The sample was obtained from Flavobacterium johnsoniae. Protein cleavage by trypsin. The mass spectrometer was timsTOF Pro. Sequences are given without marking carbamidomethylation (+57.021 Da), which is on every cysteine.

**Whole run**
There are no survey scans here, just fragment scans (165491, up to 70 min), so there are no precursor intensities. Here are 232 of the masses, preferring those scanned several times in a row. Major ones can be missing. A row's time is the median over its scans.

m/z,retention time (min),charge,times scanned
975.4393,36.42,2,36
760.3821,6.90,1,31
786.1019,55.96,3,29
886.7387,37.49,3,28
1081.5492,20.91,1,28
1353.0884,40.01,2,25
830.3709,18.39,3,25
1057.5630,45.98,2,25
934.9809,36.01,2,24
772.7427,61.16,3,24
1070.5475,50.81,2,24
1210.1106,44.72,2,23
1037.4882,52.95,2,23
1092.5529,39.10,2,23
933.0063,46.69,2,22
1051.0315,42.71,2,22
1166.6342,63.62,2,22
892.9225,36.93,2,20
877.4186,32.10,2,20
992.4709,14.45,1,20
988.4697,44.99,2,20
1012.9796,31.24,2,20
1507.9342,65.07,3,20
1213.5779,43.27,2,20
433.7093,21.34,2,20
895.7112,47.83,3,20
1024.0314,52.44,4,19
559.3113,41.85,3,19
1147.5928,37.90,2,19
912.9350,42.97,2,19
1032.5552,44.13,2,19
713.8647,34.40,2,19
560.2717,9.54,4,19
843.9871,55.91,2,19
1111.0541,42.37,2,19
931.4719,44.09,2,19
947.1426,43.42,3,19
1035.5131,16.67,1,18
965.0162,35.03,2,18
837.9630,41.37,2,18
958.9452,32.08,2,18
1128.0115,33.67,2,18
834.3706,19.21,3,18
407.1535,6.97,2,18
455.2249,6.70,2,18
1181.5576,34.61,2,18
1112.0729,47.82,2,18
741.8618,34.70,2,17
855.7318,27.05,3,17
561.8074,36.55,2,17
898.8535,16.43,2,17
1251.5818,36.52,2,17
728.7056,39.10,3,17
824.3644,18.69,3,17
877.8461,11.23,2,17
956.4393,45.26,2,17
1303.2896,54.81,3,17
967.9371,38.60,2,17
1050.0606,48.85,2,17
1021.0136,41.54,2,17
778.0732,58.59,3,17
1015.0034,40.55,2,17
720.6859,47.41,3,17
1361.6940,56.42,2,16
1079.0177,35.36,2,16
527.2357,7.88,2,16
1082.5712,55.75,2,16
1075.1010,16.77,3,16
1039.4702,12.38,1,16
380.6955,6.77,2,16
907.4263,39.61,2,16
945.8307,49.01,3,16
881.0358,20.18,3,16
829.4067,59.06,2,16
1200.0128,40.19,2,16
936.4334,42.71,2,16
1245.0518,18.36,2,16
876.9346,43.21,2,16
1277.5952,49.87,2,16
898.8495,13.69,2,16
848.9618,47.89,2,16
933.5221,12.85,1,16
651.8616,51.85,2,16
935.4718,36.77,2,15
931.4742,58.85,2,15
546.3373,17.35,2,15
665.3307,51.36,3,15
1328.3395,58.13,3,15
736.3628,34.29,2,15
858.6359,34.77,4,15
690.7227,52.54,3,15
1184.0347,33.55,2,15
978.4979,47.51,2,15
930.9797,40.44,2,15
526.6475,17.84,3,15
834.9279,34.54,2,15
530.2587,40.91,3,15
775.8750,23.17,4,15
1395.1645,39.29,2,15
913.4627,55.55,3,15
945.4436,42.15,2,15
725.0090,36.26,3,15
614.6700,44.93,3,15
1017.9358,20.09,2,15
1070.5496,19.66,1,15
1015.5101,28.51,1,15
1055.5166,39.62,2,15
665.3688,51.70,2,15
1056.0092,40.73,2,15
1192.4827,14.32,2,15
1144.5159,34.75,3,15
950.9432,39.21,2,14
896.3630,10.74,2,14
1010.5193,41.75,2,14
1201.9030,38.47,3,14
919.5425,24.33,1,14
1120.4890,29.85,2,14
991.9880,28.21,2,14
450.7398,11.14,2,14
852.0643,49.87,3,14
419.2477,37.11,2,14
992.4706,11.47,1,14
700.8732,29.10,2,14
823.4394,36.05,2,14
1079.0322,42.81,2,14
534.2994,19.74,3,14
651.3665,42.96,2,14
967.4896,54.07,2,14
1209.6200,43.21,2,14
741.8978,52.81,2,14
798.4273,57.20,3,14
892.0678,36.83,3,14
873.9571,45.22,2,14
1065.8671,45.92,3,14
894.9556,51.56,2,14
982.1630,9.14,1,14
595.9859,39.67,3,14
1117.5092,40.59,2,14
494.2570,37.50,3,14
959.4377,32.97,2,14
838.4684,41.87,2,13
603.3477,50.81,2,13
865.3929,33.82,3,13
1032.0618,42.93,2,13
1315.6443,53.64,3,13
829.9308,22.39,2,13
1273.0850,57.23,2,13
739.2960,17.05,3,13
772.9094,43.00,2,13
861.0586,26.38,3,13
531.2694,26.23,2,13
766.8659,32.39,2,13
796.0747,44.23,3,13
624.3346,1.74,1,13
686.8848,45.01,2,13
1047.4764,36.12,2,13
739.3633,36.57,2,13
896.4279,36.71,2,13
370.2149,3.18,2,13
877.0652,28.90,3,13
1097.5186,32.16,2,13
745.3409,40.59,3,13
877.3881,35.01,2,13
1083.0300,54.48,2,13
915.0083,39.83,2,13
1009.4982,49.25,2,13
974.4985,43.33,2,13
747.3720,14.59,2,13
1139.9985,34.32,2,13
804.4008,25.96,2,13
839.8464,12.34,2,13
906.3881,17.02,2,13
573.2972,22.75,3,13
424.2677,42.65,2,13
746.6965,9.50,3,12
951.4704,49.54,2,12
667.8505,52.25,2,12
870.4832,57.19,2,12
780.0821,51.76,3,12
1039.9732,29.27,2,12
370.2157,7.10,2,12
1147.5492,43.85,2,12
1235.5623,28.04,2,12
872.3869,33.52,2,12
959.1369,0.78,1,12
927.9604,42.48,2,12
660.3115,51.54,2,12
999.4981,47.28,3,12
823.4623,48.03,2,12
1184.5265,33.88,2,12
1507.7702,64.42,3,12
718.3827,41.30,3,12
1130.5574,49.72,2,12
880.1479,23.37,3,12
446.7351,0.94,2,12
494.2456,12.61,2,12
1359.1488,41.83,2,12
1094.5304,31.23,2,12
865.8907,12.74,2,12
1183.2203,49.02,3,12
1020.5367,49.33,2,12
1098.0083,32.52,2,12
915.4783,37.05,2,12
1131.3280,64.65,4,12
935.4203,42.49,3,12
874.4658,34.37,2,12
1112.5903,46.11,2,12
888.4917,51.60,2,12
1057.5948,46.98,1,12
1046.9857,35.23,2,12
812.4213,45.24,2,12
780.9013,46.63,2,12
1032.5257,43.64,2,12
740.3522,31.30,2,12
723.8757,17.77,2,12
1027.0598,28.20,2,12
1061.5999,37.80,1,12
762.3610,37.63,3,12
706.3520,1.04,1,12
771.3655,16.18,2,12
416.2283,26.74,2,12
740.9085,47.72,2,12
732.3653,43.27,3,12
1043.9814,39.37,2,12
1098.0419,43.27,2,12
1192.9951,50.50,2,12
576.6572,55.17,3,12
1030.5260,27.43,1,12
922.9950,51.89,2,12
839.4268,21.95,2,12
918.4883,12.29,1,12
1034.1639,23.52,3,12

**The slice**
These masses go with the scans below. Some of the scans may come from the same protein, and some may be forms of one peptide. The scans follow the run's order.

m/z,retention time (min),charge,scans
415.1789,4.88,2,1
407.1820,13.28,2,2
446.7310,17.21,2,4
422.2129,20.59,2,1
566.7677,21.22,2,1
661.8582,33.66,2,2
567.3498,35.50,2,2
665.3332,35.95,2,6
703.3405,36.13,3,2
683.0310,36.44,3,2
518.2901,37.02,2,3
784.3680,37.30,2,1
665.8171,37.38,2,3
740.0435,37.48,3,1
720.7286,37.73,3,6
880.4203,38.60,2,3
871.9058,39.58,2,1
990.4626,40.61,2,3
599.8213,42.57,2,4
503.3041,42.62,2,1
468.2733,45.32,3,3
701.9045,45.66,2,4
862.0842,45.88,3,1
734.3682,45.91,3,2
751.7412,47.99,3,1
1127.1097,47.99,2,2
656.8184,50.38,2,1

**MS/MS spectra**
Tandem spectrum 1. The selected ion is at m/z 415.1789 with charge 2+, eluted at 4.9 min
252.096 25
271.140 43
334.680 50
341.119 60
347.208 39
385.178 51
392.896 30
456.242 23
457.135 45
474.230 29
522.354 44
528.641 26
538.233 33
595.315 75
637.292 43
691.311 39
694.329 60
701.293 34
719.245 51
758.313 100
Peptide candidates:
- AGYDM(ox)TR (very strong)
Source protein: TonB-dependent receptor, plug (Fjoh_1438, A5FJZ8)
Interpreted peaks:
y4 538.233
y5 701.293
y6 758.313
y4-CH4SO 474.230
y5-CH4SO 637.292

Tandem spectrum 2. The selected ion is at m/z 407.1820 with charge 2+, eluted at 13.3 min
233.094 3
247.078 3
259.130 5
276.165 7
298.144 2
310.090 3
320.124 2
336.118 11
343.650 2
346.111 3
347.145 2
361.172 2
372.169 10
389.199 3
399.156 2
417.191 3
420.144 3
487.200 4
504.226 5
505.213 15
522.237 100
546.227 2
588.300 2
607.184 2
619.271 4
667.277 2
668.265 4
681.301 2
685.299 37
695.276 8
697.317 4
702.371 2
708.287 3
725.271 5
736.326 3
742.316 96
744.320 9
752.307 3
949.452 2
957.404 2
Relative to scan 1, the neutral mass is about 15.99 Da lighter. Moved by the same mass: scan 1's y4 to 522.237, y5 to 685.299, y6 to 742.316.
Peptide candidates:
- AGYDMTR (very strong)
Source protein: TonB-dependent receptor, plug (Fjoh_1438, A5FJZ8)
Interpreted peaks:
y2 276.165
y4 522.237
y5 685.299
y6 742.316
y3-H2O 389.199
y4-H2O 504.226
y4-NH3 505.213
y5-H2O 667.277
y5-NH3 668.265
internal MT 233.094
internal GYD 336.118

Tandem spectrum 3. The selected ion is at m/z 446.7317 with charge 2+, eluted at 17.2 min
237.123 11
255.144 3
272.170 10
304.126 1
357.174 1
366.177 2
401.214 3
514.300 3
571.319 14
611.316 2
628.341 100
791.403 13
Peptide candidates:
- TYGGIEPR (very strong)
Source protein: TonB-dependent receptor, plug (Fjoh_1438, A5FJZ8)
Interpreted peaks:
y2 272.170
y3 401.214
y4 514.300
y5 571.319
y6 628.341
y7 791.403
y2-NH3 255.144
y6-NH3 611.316
b3-H2O 304.126
a2 237.123
internal GGIE 357.174

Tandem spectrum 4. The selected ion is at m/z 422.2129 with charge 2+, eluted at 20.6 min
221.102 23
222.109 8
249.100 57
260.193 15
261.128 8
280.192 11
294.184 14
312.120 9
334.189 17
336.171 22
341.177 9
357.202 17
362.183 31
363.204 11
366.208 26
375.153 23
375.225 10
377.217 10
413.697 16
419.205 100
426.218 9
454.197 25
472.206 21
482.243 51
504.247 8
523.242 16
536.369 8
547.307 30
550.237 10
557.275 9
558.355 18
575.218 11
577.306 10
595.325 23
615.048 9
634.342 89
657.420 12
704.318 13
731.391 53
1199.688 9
Peptide candidates: not identified

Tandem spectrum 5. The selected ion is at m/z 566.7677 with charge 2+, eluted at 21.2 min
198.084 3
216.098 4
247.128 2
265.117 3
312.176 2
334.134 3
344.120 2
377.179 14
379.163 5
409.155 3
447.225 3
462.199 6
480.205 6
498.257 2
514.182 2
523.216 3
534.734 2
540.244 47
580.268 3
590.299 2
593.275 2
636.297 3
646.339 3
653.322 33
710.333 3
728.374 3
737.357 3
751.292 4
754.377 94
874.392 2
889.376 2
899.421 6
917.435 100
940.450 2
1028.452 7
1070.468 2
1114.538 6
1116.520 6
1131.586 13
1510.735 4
Peptide candidates:
- SQYTLYSDR (very strong)
Source protein: TonB-dependent receptor, plug (Fjoh_1438, A5FJZ8)
Interpreted peaks:
y3 377.179
y4 540.244
y5 653.322
y6 754.377
y7 917.435
b2 216.098
b3 379.163
b4 480.205
y4-NH3 523.216
y5-NH3 636.297
y6-NH3 737.357
y7-H2O 899.421
y8-NH3 1028.452
b2-H2O 198.084
b4-H2O 462.199
internal YT 265.117

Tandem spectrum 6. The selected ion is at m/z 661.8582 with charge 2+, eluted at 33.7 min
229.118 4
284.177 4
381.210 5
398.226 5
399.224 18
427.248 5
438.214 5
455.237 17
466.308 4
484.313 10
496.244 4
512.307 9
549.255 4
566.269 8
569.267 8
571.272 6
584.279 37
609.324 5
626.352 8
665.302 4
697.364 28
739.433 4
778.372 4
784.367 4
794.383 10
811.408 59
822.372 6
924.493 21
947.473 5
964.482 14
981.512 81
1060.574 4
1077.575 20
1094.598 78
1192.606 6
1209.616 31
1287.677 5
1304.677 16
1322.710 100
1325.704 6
Peptide candidates:
- LDIGINIEGNHK (weak)
- LDIGLNIEGNHK (weak)
The sequence fits with Ile and with Leu.
Source protein: TonB-dependent receptor, plug (Fjoh_1438, A5FJZ8)
Interpreted peaks (best match):
y4 455.237
y5 584.279
y6 697.364
y7 811.408
y8 924.493
y9 981.512
y10 1094.598
y11 1209.616
b2 229.118
b4 399.224
b5 512.307
b6 626.352
b7 739.433
y4-NH3 438.214
y5-H2O 566.269
y7-NH3 794.383
y9-NH3 964.482
y10-NH3 1077.575
y11-NH3 1192.606
b4-H2O 381.210
b6-NH3 609.324
a5 484.313
p 1322.710

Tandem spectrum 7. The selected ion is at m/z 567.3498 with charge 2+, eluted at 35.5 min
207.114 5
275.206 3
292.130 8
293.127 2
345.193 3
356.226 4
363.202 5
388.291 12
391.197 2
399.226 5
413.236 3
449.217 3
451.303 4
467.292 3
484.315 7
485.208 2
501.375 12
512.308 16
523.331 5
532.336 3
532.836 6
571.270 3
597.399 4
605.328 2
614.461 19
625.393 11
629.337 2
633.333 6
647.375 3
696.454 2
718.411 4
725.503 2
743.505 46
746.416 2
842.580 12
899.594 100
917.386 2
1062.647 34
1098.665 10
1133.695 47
Peptide candidates:
- AYGVELLLKK (very strong)
Source protein: TonB-dependent receptor, plug (Fjoh_1438, A5FJZ8)
Interpreted peaks:
y2 275.206
y3 388.291
y4 501.375
y5 614.461
y6 743.505
y7 842.580
y8 899.594
y9 1062.647
b3 292.130
b4 391.197
b6 633.333
b7 746.416
y6-H2O 725.503
a2 207.114
a4 363.202
a6 605.328
a7 718.411
p 1133.695
internal GVEL 399.226

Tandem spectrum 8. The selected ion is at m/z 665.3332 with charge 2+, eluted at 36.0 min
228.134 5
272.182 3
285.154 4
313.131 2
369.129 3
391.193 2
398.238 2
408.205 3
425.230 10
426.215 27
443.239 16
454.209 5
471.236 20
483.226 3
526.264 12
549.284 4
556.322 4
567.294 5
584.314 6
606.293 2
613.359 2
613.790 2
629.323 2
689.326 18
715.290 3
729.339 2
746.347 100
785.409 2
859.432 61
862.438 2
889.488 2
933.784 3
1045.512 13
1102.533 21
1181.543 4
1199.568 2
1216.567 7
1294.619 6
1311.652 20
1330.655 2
Peptide candidates:
- LNGWIGYTYSR (moderate)
- LNGWLGYTYSR (very weak)
The sequence fits with Ile and with Leu.
Source protein: TonB-dependent receptor, plug (Fjoh_1438, A5FJZ8)
Interpreted peaks (best match):
y4 526.264
y5 689.326
y6 746.347
y7 859.432
y8 1045.512
y9 1102.533
y10 1216.567
b2 228.134
b3 285.154
b4 471.236
b5 584.314
b4-NH3 454.209
b5-NH3 567.294
a4 443.239
a5 556.322

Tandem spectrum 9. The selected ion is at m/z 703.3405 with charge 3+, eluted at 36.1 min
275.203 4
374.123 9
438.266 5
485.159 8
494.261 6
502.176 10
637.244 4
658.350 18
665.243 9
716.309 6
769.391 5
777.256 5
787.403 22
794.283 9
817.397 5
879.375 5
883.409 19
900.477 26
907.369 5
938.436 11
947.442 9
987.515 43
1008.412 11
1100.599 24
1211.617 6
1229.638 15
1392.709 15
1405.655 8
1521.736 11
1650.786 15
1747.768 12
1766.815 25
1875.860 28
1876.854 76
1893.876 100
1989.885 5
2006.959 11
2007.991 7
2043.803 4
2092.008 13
Peptide candidates:
- TLQDEEYEISLEGYYKK (very strong)
Source protein: TonB-dependent receptor, plug (Fjoh_1438, A5FJZ8)
Interpreted peaks:
y2 275.203
y3 438.266
y5 658.350
y6 787.403
y7 900.477
y8 987.515
y8²⁺ 494.261
y9 1100.599
y10 1229.638
y11 1392.709
y12 1521.736
y13 1650.786
y14²⁺ 883.409
y15 1893.876
y15²⁺ 947.442
y16 2006.959
b6 716.309
b7 879.375
b8 1008.412
y6-H2O 769.391
y10-H2O 1211.617
y13-NH3²⁺ 817.397
y15-H2O 1875.860
y15-NH3 1876.854
y15-H2O²⁺ 938.436
internal QDEE 502.176

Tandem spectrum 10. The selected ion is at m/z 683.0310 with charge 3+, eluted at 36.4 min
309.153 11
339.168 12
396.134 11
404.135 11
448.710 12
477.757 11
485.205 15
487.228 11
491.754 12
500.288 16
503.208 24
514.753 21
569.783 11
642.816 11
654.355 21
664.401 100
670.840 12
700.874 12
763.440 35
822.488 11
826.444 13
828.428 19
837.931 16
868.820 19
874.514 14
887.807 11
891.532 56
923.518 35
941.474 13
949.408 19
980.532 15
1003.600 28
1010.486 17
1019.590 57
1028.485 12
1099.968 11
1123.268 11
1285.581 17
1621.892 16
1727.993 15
Peptide candidates:
- SDSNVKPQTAQQVSLGLFK (strong)
Source protein: TonB-dependent receptor, plug (Fjoh_1438, A5FJZ8)
Interpreted peaks:
y6 664.401
y8 891.532
y9 1019.590
y15²⁺ 822.488
y18²⁺ 980.532
b4 404.135
b5 503.208
b10 1028.485
b10²⁺ 514.753
b12²⁺ 642.816
y8-NH3 874.514
b5-H2O 485.205
b10-H2O 1010.486
b11-H2O²⁺ 569.783

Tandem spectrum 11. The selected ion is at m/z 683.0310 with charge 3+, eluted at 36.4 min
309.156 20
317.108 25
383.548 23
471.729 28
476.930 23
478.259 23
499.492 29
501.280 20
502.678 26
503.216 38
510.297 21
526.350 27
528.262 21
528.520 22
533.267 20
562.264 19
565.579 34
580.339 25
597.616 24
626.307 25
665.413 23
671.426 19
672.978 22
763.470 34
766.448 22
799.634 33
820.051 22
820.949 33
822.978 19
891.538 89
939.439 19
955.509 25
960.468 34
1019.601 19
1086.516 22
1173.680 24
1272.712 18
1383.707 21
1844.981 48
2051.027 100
The same precursor as scan 10 and at about the same time. Recurring here: that scan's b5, y8 and y9.
Peptide candidates:
- SDSNVKPQTAQQVSLGLFK (moderate)
Source protein: TonB-dependent receptor, plug (Fjoh_1438, A5FJZ8), if the peptide is right
Interpreted peaks:
y7 763.470
y8 891.538
y9 1019.601
y9²⁺ 510.297
b5 503.216
b13 1383.707
y11-H2O 1173.680

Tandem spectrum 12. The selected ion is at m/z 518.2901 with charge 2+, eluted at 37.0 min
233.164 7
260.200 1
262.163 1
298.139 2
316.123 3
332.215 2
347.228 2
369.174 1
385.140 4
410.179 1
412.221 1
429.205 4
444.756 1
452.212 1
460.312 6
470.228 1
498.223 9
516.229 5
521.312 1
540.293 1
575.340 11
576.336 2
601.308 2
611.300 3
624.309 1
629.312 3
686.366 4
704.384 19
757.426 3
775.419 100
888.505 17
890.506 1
Peptide candidates:
- FLAEDLSIK (very strong)
Source protein: TonB-dependent receptor, plug (Fjoh_1438, A5FJZ8)
Interpreted peaks:
y2 260.200
y3 347.228
y4 460.312
y5 575.340
y6 704.384
y7 775.419
y8 888.505
y8²⁺ 444.756
y6-H2O 686.366
a2 233.164

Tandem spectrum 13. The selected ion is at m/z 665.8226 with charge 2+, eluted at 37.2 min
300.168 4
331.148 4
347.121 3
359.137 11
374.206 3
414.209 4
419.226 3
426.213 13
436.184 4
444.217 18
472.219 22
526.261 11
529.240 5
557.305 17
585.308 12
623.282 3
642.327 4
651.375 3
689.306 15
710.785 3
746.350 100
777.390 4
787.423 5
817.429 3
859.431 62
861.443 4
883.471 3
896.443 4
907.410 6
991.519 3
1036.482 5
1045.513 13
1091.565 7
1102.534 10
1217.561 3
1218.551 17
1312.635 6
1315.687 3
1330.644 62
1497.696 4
Peptide candidates:
- LN(deam)GWIGYTYSR (very strong)
Source protein: TonB-dependent receptor, plug (Fjoh_1438, A5FJZ8)
Interpreted peaks:
y4 526.261
y6 746.350
y7 859.431
y8 1045.513
y9 1102.534
y10 1217.561
b4 472.219
b5 585.308
b6 642.327
p 1330.644
internal N(deam)GW 359.137

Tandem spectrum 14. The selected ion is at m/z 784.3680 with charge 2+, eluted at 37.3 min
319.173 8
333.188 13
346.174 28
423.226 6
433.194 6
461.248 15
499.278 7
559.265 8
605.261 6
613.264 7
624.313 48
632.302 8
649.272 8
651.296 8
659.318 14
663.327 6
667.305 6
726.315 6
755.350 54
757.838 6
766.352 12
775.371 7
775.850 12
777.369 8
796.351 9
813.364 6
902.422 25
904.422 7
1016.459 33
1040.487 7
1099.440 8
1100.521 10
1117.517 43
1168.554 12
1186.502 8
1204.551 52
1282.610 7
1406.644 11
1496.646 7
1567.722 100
Peptide candidates:
- YSLSTNFMYQTGR (very strong)
Source protein: TonB-dependent receptor, plug (Fjoh_1438, A5FJZ8)
Interpreted peaks:
y3 333.188
y4 461.248
y5 624.313
y6 755.350
y7 902.422
y8 1016.459
y9 1117.517
y9²⁺ 559.265
y10 1204.551
y11²⁺ 659.318
b7 813.364
b3-H2O 346.174
b6-NH3 649.272
b7-NH3 796.351
p-H2O²⁺ 775.371
p-NH3²⁺ 775.850
p 1567.722

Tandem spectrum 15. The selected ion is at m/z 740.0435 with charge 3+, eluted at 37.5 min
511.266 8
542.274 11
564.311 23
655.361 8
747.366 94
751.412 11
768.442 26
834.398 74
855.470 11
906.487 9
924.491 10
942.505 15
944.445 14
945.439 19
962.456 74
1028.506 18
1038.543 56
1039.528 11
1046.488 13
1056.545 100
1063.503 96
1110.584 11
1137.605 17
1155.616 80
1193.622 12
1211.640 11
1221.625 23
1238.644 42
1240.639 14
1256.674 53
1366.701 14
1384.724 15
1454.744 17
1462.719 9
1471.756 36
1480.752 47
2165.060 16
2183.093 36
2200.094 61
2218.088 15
Peptide candidates:
- QYIHLLSSNVTQSPTDTWK (very strong)
Source protein: TonB-dependent receptor, plug (Fjoh_1438, A5FJZ8)
Interpreted peaks:
y6 747.366
y7 834.398
y8 962.456
y9 1063.503
b4 542.274
b5 655.361
b6 768.442
b7 855.470
b8 942.505
b9 1056.545
b10 1155.616
b11 1256.674
b12 1384.724
b13 1471.756
y8-H2O 944.445
y8-NH3 945.439
y9-NH3 1046.488
b6-NH3 751.412
b8-H2O 924.491
b9-H2O 1038.543
b9-NH3 1039.528
b10-H2O 1137.605
b11-H2O 1238.644
b12-H2O 1366.701
b13-NH3 1454.744

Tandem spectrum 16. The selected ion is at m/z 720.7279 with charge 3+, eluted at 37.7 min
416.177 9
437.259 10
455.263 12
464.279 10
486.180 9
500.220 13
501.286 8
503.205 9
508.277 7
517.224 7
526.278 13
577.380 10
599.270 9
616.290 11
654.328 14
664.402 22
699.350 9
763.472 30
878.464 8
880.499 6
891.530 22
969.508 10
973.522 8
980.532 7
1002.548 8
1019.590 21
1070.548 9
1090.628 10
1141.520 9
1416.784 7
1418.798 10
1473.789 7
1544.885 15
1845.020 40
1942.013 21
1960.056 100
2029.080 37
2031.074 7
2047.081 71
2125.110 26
Against scan 10, the neutral mass is about 113.09 Da heavier. The peaks in common include scan 10's y6, y8, y9 and y18²⁺. Moved by the same mass, divided by the ion's charge: scan 10's b4 to 517.224 (b5 here), b5 to 616.290 (b6 here), b12²⁺ to 699.350 (b13²⁺ here).
Peptide candidates:
- LSDSNVKPQTAQQVSLGLFK (very strong)
Source protein: TonB-dependent receptor, plug (Fjoh_1438, A5FJZ8)
Interpreted peaks:
y4 464.279
y5 577.380
y6 664.402
y7 763.472
y8 891.530
y9 1019.590
y10 1090.628
y13 1416.784
y14 1544.885
y17 1845.020
y18 1960.056
y18²⁺ 980.532
y19 2047.081
b5 517.224
b6 616.290
b9 969.508
b10 1070.548
b13²⁺ 699.350
y8-H2O²⁺ 437.259
y9-NH3 1002.548
y9-H2O²⁺ 501.286
y18-H2O 1942.013
y19-H2O 2029.080
b6-NH3 599.270
internal DSNV 416.177
internal KPQT 455.263

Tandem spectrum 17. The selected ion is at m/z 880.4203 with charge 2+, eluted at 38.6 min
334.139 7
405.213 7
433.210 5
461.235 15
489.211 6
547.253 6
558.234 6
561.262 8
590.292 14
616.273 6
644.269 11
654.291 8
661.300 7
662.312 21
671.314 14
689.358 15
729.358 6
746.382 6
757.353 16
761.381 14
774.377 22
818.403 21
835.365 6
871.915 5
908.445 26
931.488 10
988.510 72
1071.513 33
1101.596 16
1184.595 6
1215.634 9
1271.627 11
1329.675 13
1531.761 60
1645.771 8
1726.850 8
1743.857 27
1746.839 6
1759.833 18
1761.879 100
Peptide candidates:
- NNPYSIYFVTDQNGK (very strong)
Source protein: TonB-dependent receptor, plug (Fjoh_1438, A5FJZ8)
Interpreted peaks:
y5 561.262
y6 662.312
y7 761.381
y8 908.445
y9 1071.513
y10 1184.595
y11 1271.627
y13 1531.761
y14 1645.771
b4 489.211
b5-H2O 558.234
b6-H2O 671.314
b7-NH3 835.365
p-NH3²⁺ 871.915
p 1759.833

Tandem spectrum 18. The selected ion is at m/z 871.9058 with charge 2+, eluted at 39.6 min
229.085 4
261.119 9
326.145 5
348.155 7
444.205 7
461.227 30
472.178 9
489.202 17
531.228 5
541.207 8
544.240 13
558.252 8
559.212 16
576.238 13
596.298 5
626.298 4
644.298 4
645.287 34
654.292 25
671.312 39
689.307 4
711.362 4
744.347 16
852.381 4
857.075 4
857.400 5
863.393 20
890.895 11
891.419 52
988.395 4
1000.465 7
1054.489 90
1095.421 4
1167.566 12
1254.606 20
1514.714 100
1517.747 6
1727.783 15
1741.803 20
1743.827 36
Peptide candidates:
- NNPYSIYFVTDQN(-nh3)GK (weak)
- NNPYSIYFVTDQ(-nh3)NGK (very weak)
Localization is not certain.
Source protein: TonB-dependent receptor, plug (Fjoh_1438, A5FJZ8), if the peptide is right
Interpreted peaks (best match):
y5 544.240
y6 645.287
y7 744.347
y8 891.419
y9 1054.489
y10 1167.566
y11 1254.606
y13 1514.714
b3 326.145
b4 489.202
b5 576.238
b7 852.381
b4-NH3 472.178
b5-NH3 559.212
b6-H2O 671.312
p-NH3²⁺ 863.393
internal PYS 348.155
internal VTDQ 444.205

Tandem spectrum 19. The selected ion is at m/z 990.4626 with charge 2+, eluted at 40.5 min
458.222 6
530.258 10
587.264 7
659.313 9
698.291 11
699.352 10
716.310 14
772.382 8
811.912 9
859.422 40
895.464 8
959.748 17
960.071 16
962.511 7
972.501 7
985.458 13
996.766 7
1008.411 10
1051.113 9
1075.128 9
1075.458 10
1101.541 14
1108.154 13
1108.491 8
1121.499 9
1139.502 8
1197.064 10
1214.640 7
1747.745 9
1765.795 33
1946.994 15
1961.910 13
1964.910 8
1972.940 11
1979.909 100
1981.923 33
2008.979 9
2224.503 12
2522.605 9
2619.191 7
Relative to scan 9, the neutral mass is about 128.09 Da lighter. Recurring here: that scan's b6 and b8. Shifted by that mass: scan 9's y5 to 530.258 (y4 here), y7 to 772.382 (y6 here), y8 to 859.422 (y7 here), y9 to 972.501 (y8 here), y10 to 1101.541 (y9 here).
Peptide candidates:
- TLQDEEYEISLEGYYK (very strong)
Source protein: TonB-dependent receptor, plug (Fjoh_1438, A5FJZ8)
Interpreted peaks:
y4 530.258
y6 772.382
y7 859.422
y8 972.501
y9 1101.541
y14 1765.795
b4 458.222
b5 587.264
b6 716.310
b8 1008.411
b9 1121.499
y14-H2O 1747.745
b6-H2O 698.291
p 1979.909

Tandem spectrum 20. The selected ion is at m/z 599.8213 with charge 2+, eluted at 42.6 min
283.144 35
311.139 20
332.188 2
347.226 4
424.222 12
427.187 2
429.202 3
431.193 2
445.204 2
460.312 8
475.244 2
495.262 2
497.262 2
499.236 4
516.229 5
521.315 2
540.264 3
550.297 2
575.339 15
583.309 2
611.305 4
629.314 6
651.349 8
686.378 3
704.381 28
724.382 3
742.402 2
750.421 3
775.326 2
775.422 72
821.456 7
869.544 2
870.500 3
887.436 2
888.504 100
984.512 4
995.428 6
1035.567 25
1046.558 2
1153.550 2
Compared with scan 12, this peptide measures about 163.06 Da heavier. The peaks in common include that scan's y3, y4, y5, y6, y7 and y8.
Peptide candidates:
- YFLAEDLSIK (very strong)
Source protein: TonB-dependent receptor, plug (Fjoh_1438, A5FJZ8)
Interpreted peaks:
y3 347.226
y4 460.312
y5 575.339
y6 704.381
y7 775.422
y8 888.504
y9 1035.567
b2 311.139
b3 424.222
b4 495.262
y6-H2O 686.378
y8-H2O 870.500
a2 283.144

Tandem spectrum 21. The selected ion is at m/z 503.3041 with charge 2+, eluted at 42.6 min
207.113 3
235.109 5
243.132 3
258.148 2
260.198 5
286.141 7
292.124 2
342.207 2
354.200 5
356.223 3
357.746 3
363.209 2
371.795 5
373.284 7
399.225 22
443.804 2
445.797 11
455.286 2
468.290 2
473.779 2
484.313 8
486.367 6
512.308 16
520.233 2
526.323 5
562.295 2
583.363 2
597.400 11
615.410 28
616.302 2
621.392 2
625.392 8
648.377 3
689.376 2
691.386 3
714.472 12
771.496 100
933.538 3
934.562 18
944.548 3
Against scan 7, the neutral mass is about 128.09 Da lighter. Shared peaks include that scan's b3. Shifted by that mass: scan 7's y3 to 260.198 (y2 here), y4 to 373.284 (y3 here), y5 to 486.367 (y4 here), y6 to 615.410 (y5 here), y7 to 714.472 (y6 here).
Peptide candidates:
- AYGVELLLK (very strong)
Source protein: TonB-dependent receptor, plug (Fjoh_1438, A5FJZ8)
Interpreted peaks:
y2 260.198
y3 373.284
y4 486.367
y5 615.410
y6 714.472
y6²⁺ 357.746
y7 771.496
y8 934.562
b2 235.109
b3 292.124
b5 520.233
y5-H2O 597.400
a2 207.113
internal GVE 286.141
internal GVEL 399.225
internal VELL 455.286

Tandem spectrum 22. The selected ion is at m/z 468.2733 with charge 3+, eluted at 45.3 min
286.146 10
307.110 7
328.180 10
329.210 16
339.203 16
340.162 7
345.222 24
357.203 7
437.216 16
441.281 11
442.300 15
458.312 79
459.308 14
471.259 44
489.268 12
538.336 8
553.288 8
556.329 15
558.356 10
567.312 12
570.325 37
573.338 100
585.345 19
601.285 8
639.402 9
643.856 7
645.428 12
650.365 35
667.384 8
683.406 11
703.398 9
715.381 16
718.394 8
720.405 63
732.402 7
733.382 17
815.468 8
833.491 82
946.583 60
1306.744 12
Peptide candidates:
- VNDKLLFDLGLR (very strong)
Source protein: TonB-dependent receptor, plug (Fjoh_1438, A5FJZ8)
Interpreted peaks:
y3 345.222
y4 458.312
y5 573.338
y6 720.405
y7 833.491
y8 946.583
b5 570.325
b6 683.406
y4-NH3 441.281
y7-H2O 815.468
y11-NH3²⁺ 643.856
b5-NH3 553.288
internal NDKL 471.259

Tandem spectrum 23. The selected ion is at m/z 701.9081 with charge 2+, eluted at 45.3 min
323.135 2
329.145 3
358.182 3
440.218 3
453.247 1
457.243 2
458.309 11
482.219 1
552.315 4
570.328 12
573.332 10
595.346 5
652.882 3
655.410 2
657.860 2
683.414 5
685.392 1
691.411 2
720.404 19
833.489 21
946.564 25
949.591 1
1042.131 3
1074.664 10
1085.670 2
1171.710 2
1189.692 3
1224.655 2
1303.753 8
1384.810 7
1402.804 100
Same neutral mass as scan 22, at another charge and at about the same time. The peaks in common include that scan's b5, b6, y4, y5, y6, y7 and y8.
Peptide candidates:
- VNDKLLFDLGLR (very strong)
Source protein: TonB-dependent receptor, plug (Fjoh_1438, A5FJZ8)
Interpreted peaks:
y4 458.309
y5 573.332
y6 720.404
y7 833.489
y8 946.564
y9 1074.664
y10 1189.692
y10²⁺ 595.346
y11 1303.753
b3 329.145
b4 457.243
b5 570.328
b6 683.414
b4-NH3 440.218
b5-H2O 552.315
a6 655.410
p 1402.804

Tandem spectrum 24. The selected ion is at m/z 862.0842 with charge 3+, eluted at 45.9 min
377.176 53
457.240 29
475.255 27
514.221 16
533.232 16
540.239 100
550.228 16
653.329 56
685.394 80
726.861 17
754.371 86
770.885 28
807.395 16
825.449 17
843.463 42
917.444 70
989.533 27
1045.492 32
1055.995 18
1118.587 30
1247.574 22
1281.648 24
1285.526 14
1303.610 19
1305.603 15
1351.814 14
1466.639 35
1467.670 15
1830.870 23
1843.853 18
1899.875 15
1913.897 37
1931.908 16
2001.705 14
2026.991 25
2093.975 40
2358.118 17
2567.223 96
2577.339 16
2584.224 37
Compared with scan 5, the neutral mass is about 1451.71 Da heavier. The peaks in common include scan 5's y3, y4, y5, y6 and y7. Shifted by that mass: scan 5's b3 to 1830.870 (b16 here), b4 to 1931.908 (b17 here).
Peptide candidates:
- PITYPIGTFQYGNSQYTLYSDR (very strong)
Source protein: TonB-dependent receptor, plug (Fjoh_1438, A5FJZ8)
Interpreted peaks:
y3 377.176
y4 540.239
y5 653.329
y6 754.371
y7 917.444
y8 1045.492
y11 1303.610
y12 1466.639
y16 1899.875
b4 475.255
b6 685.394
b8 843.463
b10 1118.587
b11 1281.648
b16 1830.870
b17 1931.908
b4-H2O 457.240
b8-H2O 825.449
b17-H2O 1913.897
b18-H2O 2026.991
p 2584.224

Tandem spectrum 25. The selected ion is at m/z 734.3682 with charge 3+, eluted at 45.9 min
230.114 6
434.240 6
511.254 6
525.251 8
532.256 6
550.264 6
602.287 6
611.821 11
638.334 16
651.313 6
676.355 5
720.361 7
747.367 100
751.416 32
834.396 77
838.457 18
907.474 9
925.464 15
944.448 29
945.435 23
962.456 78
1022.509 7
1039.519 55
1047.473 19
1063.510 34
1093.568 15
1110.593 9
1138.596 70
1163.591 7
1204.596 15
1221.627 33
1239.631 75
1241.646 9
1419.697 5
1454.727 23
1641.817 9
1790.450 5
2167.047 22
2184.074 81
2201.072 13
Against scan 15, the neutral mass is about 17.03 Da lighter. The peaks in common include that scan's y6, y7, y8 and y9. Moved by the same mass: that scan's b4 to 525.251, b5 to 638.334, b6 to 751.416, b7 to 838.457, b8 to 925.464.
Peptide candidates:
- (pyro)-QYIHLLSSNVTQSPTDTWK (very strong)
Source protein: TonB-dependent receptor, plug (Fjoh_1438, A5FJZ8)
Interpreted peaks:
y3 434.240
y6 747.367
y7 834.396
y8 962.456
y9 1063.510
y9²⁺ 532.256
y16²⁺ 907.474
b4 525.251
b5 638.334
b6 751.416
b7 838.457
b8 925.464
b9 1039.519
b10 1138.596
b11 1239.631
b13 1454.727
y8-H2O 944.448
y8-NH3 945.435
b9-NH3 1022.509
b9-H2O²⁺ 511.254
b11-H2O 1221.627
b11-NH3²⁺ 611.821
a10 1110.593
internal TQ 230.114

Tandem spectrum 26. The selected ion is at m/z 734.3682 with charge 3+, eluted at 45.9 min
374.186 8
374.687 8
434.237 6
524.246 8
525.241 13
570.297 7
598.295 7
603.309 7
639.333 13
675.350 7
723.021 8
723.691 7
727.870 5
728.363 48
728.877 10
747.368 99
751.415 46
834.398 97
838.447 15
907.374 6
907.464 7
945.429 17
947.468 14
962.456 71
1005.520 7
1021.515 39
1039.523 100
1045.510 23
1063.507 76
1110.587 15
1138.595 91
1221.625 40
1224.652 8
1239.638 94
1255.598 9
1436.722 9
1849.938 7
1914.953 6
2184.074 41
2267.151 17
The same precursor as scan 25 and at about the same time. The peaks in common include scan 25's b10, b11, y3, y6, y7, y8, y9 and y16²⁺.
Peptide candidates:
- (pyro)-QYIHLLSSNVTQSPTDTWK (very strong)
Source protein: TonB-dependent receptor, plug (Fjoh_1438, A5FJZ8)
Interpreted peaks:
y3 434.237
y6 747.368
y6²⁺ 374.186
y7 834.398
y8 962.456
y9 1063.507
y16²⁺ 907.464
b4 525.241
b6 751.415
b7 838.447
b9 1039.523
b10 1138.595
b11 1239.638
b13²⁺ 727.870
y8-NH3 945.429
y9-H2O 1045.510
b9-H2O 1021.515
b11-H2O 1221.625
b12-H2O²⁺ 675.350
b13-H2O 1436.722
p-H2O³⁺ 728.363

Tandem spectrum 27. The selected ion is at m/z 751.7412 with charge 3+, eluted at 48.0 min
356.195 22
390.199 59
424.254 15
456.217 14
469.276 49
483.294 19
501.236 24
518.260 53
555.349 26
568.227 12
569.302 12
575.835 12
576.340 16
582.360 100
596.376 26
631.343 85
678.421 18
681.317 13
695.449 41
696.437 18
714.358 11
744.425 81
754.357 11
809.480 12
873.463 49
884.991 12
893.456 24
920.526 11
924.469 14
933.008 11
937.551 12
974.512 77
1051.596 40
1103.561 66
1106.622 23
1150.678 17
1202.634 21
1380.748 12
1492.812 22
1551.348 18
Peptide candidates:
- VGAQLLLNQNVETELLQGEGK (very strong)
Source protein: TonB-dependent receptor, plug (Fjoh_1438, A5FJZ8)
Interpreted peaks:
y4 390.199
y5 518.260
y6 631.343
y7 744.425
y8 873.463
y9 974.512
y10 1103.561
y11 1202.634
b4 356.195
b5 469.276
b6 582.360
b7 695.449
b8 809.480
b9 937.551
b10 1051.596
b11 1150.678
b13 1380.748
y5-NH3 501.236
y13-NH3²⁺ 714.358
b7-NH3 678.421
b9-NH3 920.526

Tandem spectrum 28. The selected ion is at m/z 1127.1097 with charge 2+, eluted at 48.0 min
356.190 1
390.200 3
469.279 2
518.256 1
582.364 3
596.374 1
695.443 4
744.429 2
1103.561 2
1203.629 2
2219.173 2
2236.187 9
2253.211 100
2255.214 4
The same neutral mass as scan 27, at another charge and at about the same time. Shared peaks include scan 27's b4, b5, b6, b7, y4, y5, y7 and y10.
Peptide candidates:
- VGAQLLLNQNVETELLQGEGK (strong)
Source protein: TonB-dependent receptor, plug (Fjoh_1438, A5FJZ8)
Interpreted peaks:
y4 390.200
y5 518.256
y7 744.429
y10 1103.561
b4 356.190
b5 469.279
b6 582.364
b7 695.443
p 2253.211

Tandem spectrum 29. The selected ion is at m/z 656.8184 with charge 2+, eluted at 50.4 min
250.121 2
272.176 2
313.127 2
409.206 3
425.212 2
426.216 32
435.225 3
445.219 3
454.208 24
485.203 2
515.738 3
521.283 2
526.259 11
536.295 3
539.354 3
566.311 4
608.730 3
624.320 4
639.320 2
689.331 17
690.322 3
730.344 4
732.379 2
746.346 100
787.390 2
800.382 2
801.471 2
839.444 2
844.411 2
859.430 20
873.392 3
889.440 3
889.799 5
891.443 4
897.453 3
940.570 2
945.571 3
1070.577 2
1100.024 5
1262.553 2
Against scan 13, this peptide measures about 18.01 Da lighter. Shared peaks include that scan's y4, y6 and y7. Shifted by that mass: scan 13's b4 to 454.208, b6 to 624.320.
Peptide candidates:
- LN(-nh3)GWIGYTYSR (moderate)
Source protein: TonB-dependent receptor, plug (Fjoh_1438, A5FJZ8), if the peptide is right
Interpreted peaks:
y3 425.212
y4 526.259
y5 689.331
y6 746.346
y7 859.430
b4 454.208
b6 624.320
b7 787.390
b3-H2O 250.121
a4 426.216
internal IGYT 435.225
internal GYTY 485.203

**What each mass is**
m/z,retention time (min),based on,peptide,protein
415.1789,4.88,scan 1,AGYDM(ox)TR,"TonB-dependent receptor, plug (A5FJZ8)"
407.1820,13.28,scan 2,AGYDMTR,"TonB-dependent receptor, plug (A5FJZ8)"
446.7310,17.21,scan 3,TYGGIEPR,"TonB-dependent receptor, plug (A5FJZ8)"
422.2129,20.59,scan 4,not assigned,-
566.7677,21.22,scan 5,SQYTLYSDR,"TonB-dependent receptor, plug (A5FJZ8)"
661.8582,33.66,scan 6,LDIGINIEGNHK (I or L uncertain),"TonB-dependent receptor, plug (A5FJZ8)"
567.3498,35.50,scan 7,AYGVELLLKK,"TonB-dependent receptor, plug (A5FJZ8)"
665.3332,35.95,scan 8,LNGWIGYTYSR (I or L uncertain),"TonB-dependent receptor, plug (A5FJZ8)"
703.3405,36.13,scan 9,TLQDEEYEISLEGYYKK,"TonB-dependent receptor, plug (A5FJZ8)"
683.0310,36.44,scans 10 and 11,SDSNVKPQTAQQVSLGLFK,"TonB-dependent receptor, plug (A5FJZ8)"
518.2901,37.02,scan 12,FLAEDLSIK,"TonB-dependent receptor, plug (A5FJZ8)"
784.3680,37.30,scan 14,YSLSTNFMYQTGR,"TonB-dependent receptor, plug (A5FJZ8)"
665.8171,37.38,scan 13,LN(deam)GWIGYTYSR,"TonB-dependent receptor, plug (A5FJZ8)"
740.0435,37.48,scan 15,QYIHLLSSNVTQSPTDTWK,"TonB-dependent receptor, plug (A5FJZ8)"
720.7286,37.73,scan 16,LSDSNVKPQTAQQVSLGLFK,"TonB-dependent receptor, plug (A5FJZ8)"
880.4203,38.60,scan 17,NNPYSIYFVTDQNGK,"TonB-dependent receptor, plug (A5FJZ8)"
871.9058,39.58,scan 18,NNPYSIYFVTDQN(-nh3)GK (only a guess),"TonB-dependent receptor, plug (A5FJZ8), if the peptide is right"
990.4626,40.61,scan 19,TLQDEEYEISLEGYYK,"TonB-dependent receptor, plug (A5FJZ8)"
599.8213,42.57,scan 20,YFLAEDLSIK,"TonB-dependent receptor, plug (A5FJZ8)"
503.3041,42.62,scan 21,AYGVELLLK,"TonB-dependent receptor, plug (A5FJZ8)"
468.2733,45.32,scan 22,VNDKLLFDLGLR,"TonB-dependent receptor, plug (A5FJZ8)"
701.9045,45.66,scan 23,VNDKLLFDLGLR,"TonB-dependent receptor, plug (A5FJZ8)"
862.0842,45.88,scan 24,PITYPIGTFQYGNSQYTLYSDR,"TonB-dependent receptor, plug (A5FJZ8)"
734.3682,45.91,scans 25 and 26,(pyro)-QYIHLLSSNVTQSPTDTWK,"TonB-dependent receptor, plug (A5FJZ8)"
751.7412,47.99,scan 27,VGAQLLLNQNVETELLQGEGK,"TonB-dependent receptor, plug (A5FJZ8)"
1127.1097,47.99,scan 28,VGAQLLLNQNVETELLQGEGK,"TonB-dependent receptor, plug (A5FJZ8)"
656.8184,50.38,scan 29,LN(-nh3)GWIGYTYSR (uncertain),"TonB-dependent receptor, plug (A5FJZ8), if the peptide is right"

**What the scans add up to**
- Scans 1, 2, 3, 5, 6, 7, 8, 9, 10, 12, 13, 14, 15, 16, 17, 19, 20, 21, 22, 23, 24, 25, 26, 27 and 28: 19 peptides of TonB-dependent receptor, plug (Fjoh_1438, A5FJZ8). These scans cover residues 585-596, 636-643, 648-720, 729-759, 764-774, 816-850, 861-872 and 892-906 of its 928 residues. Scans 11, 18 and 29 may belong here too.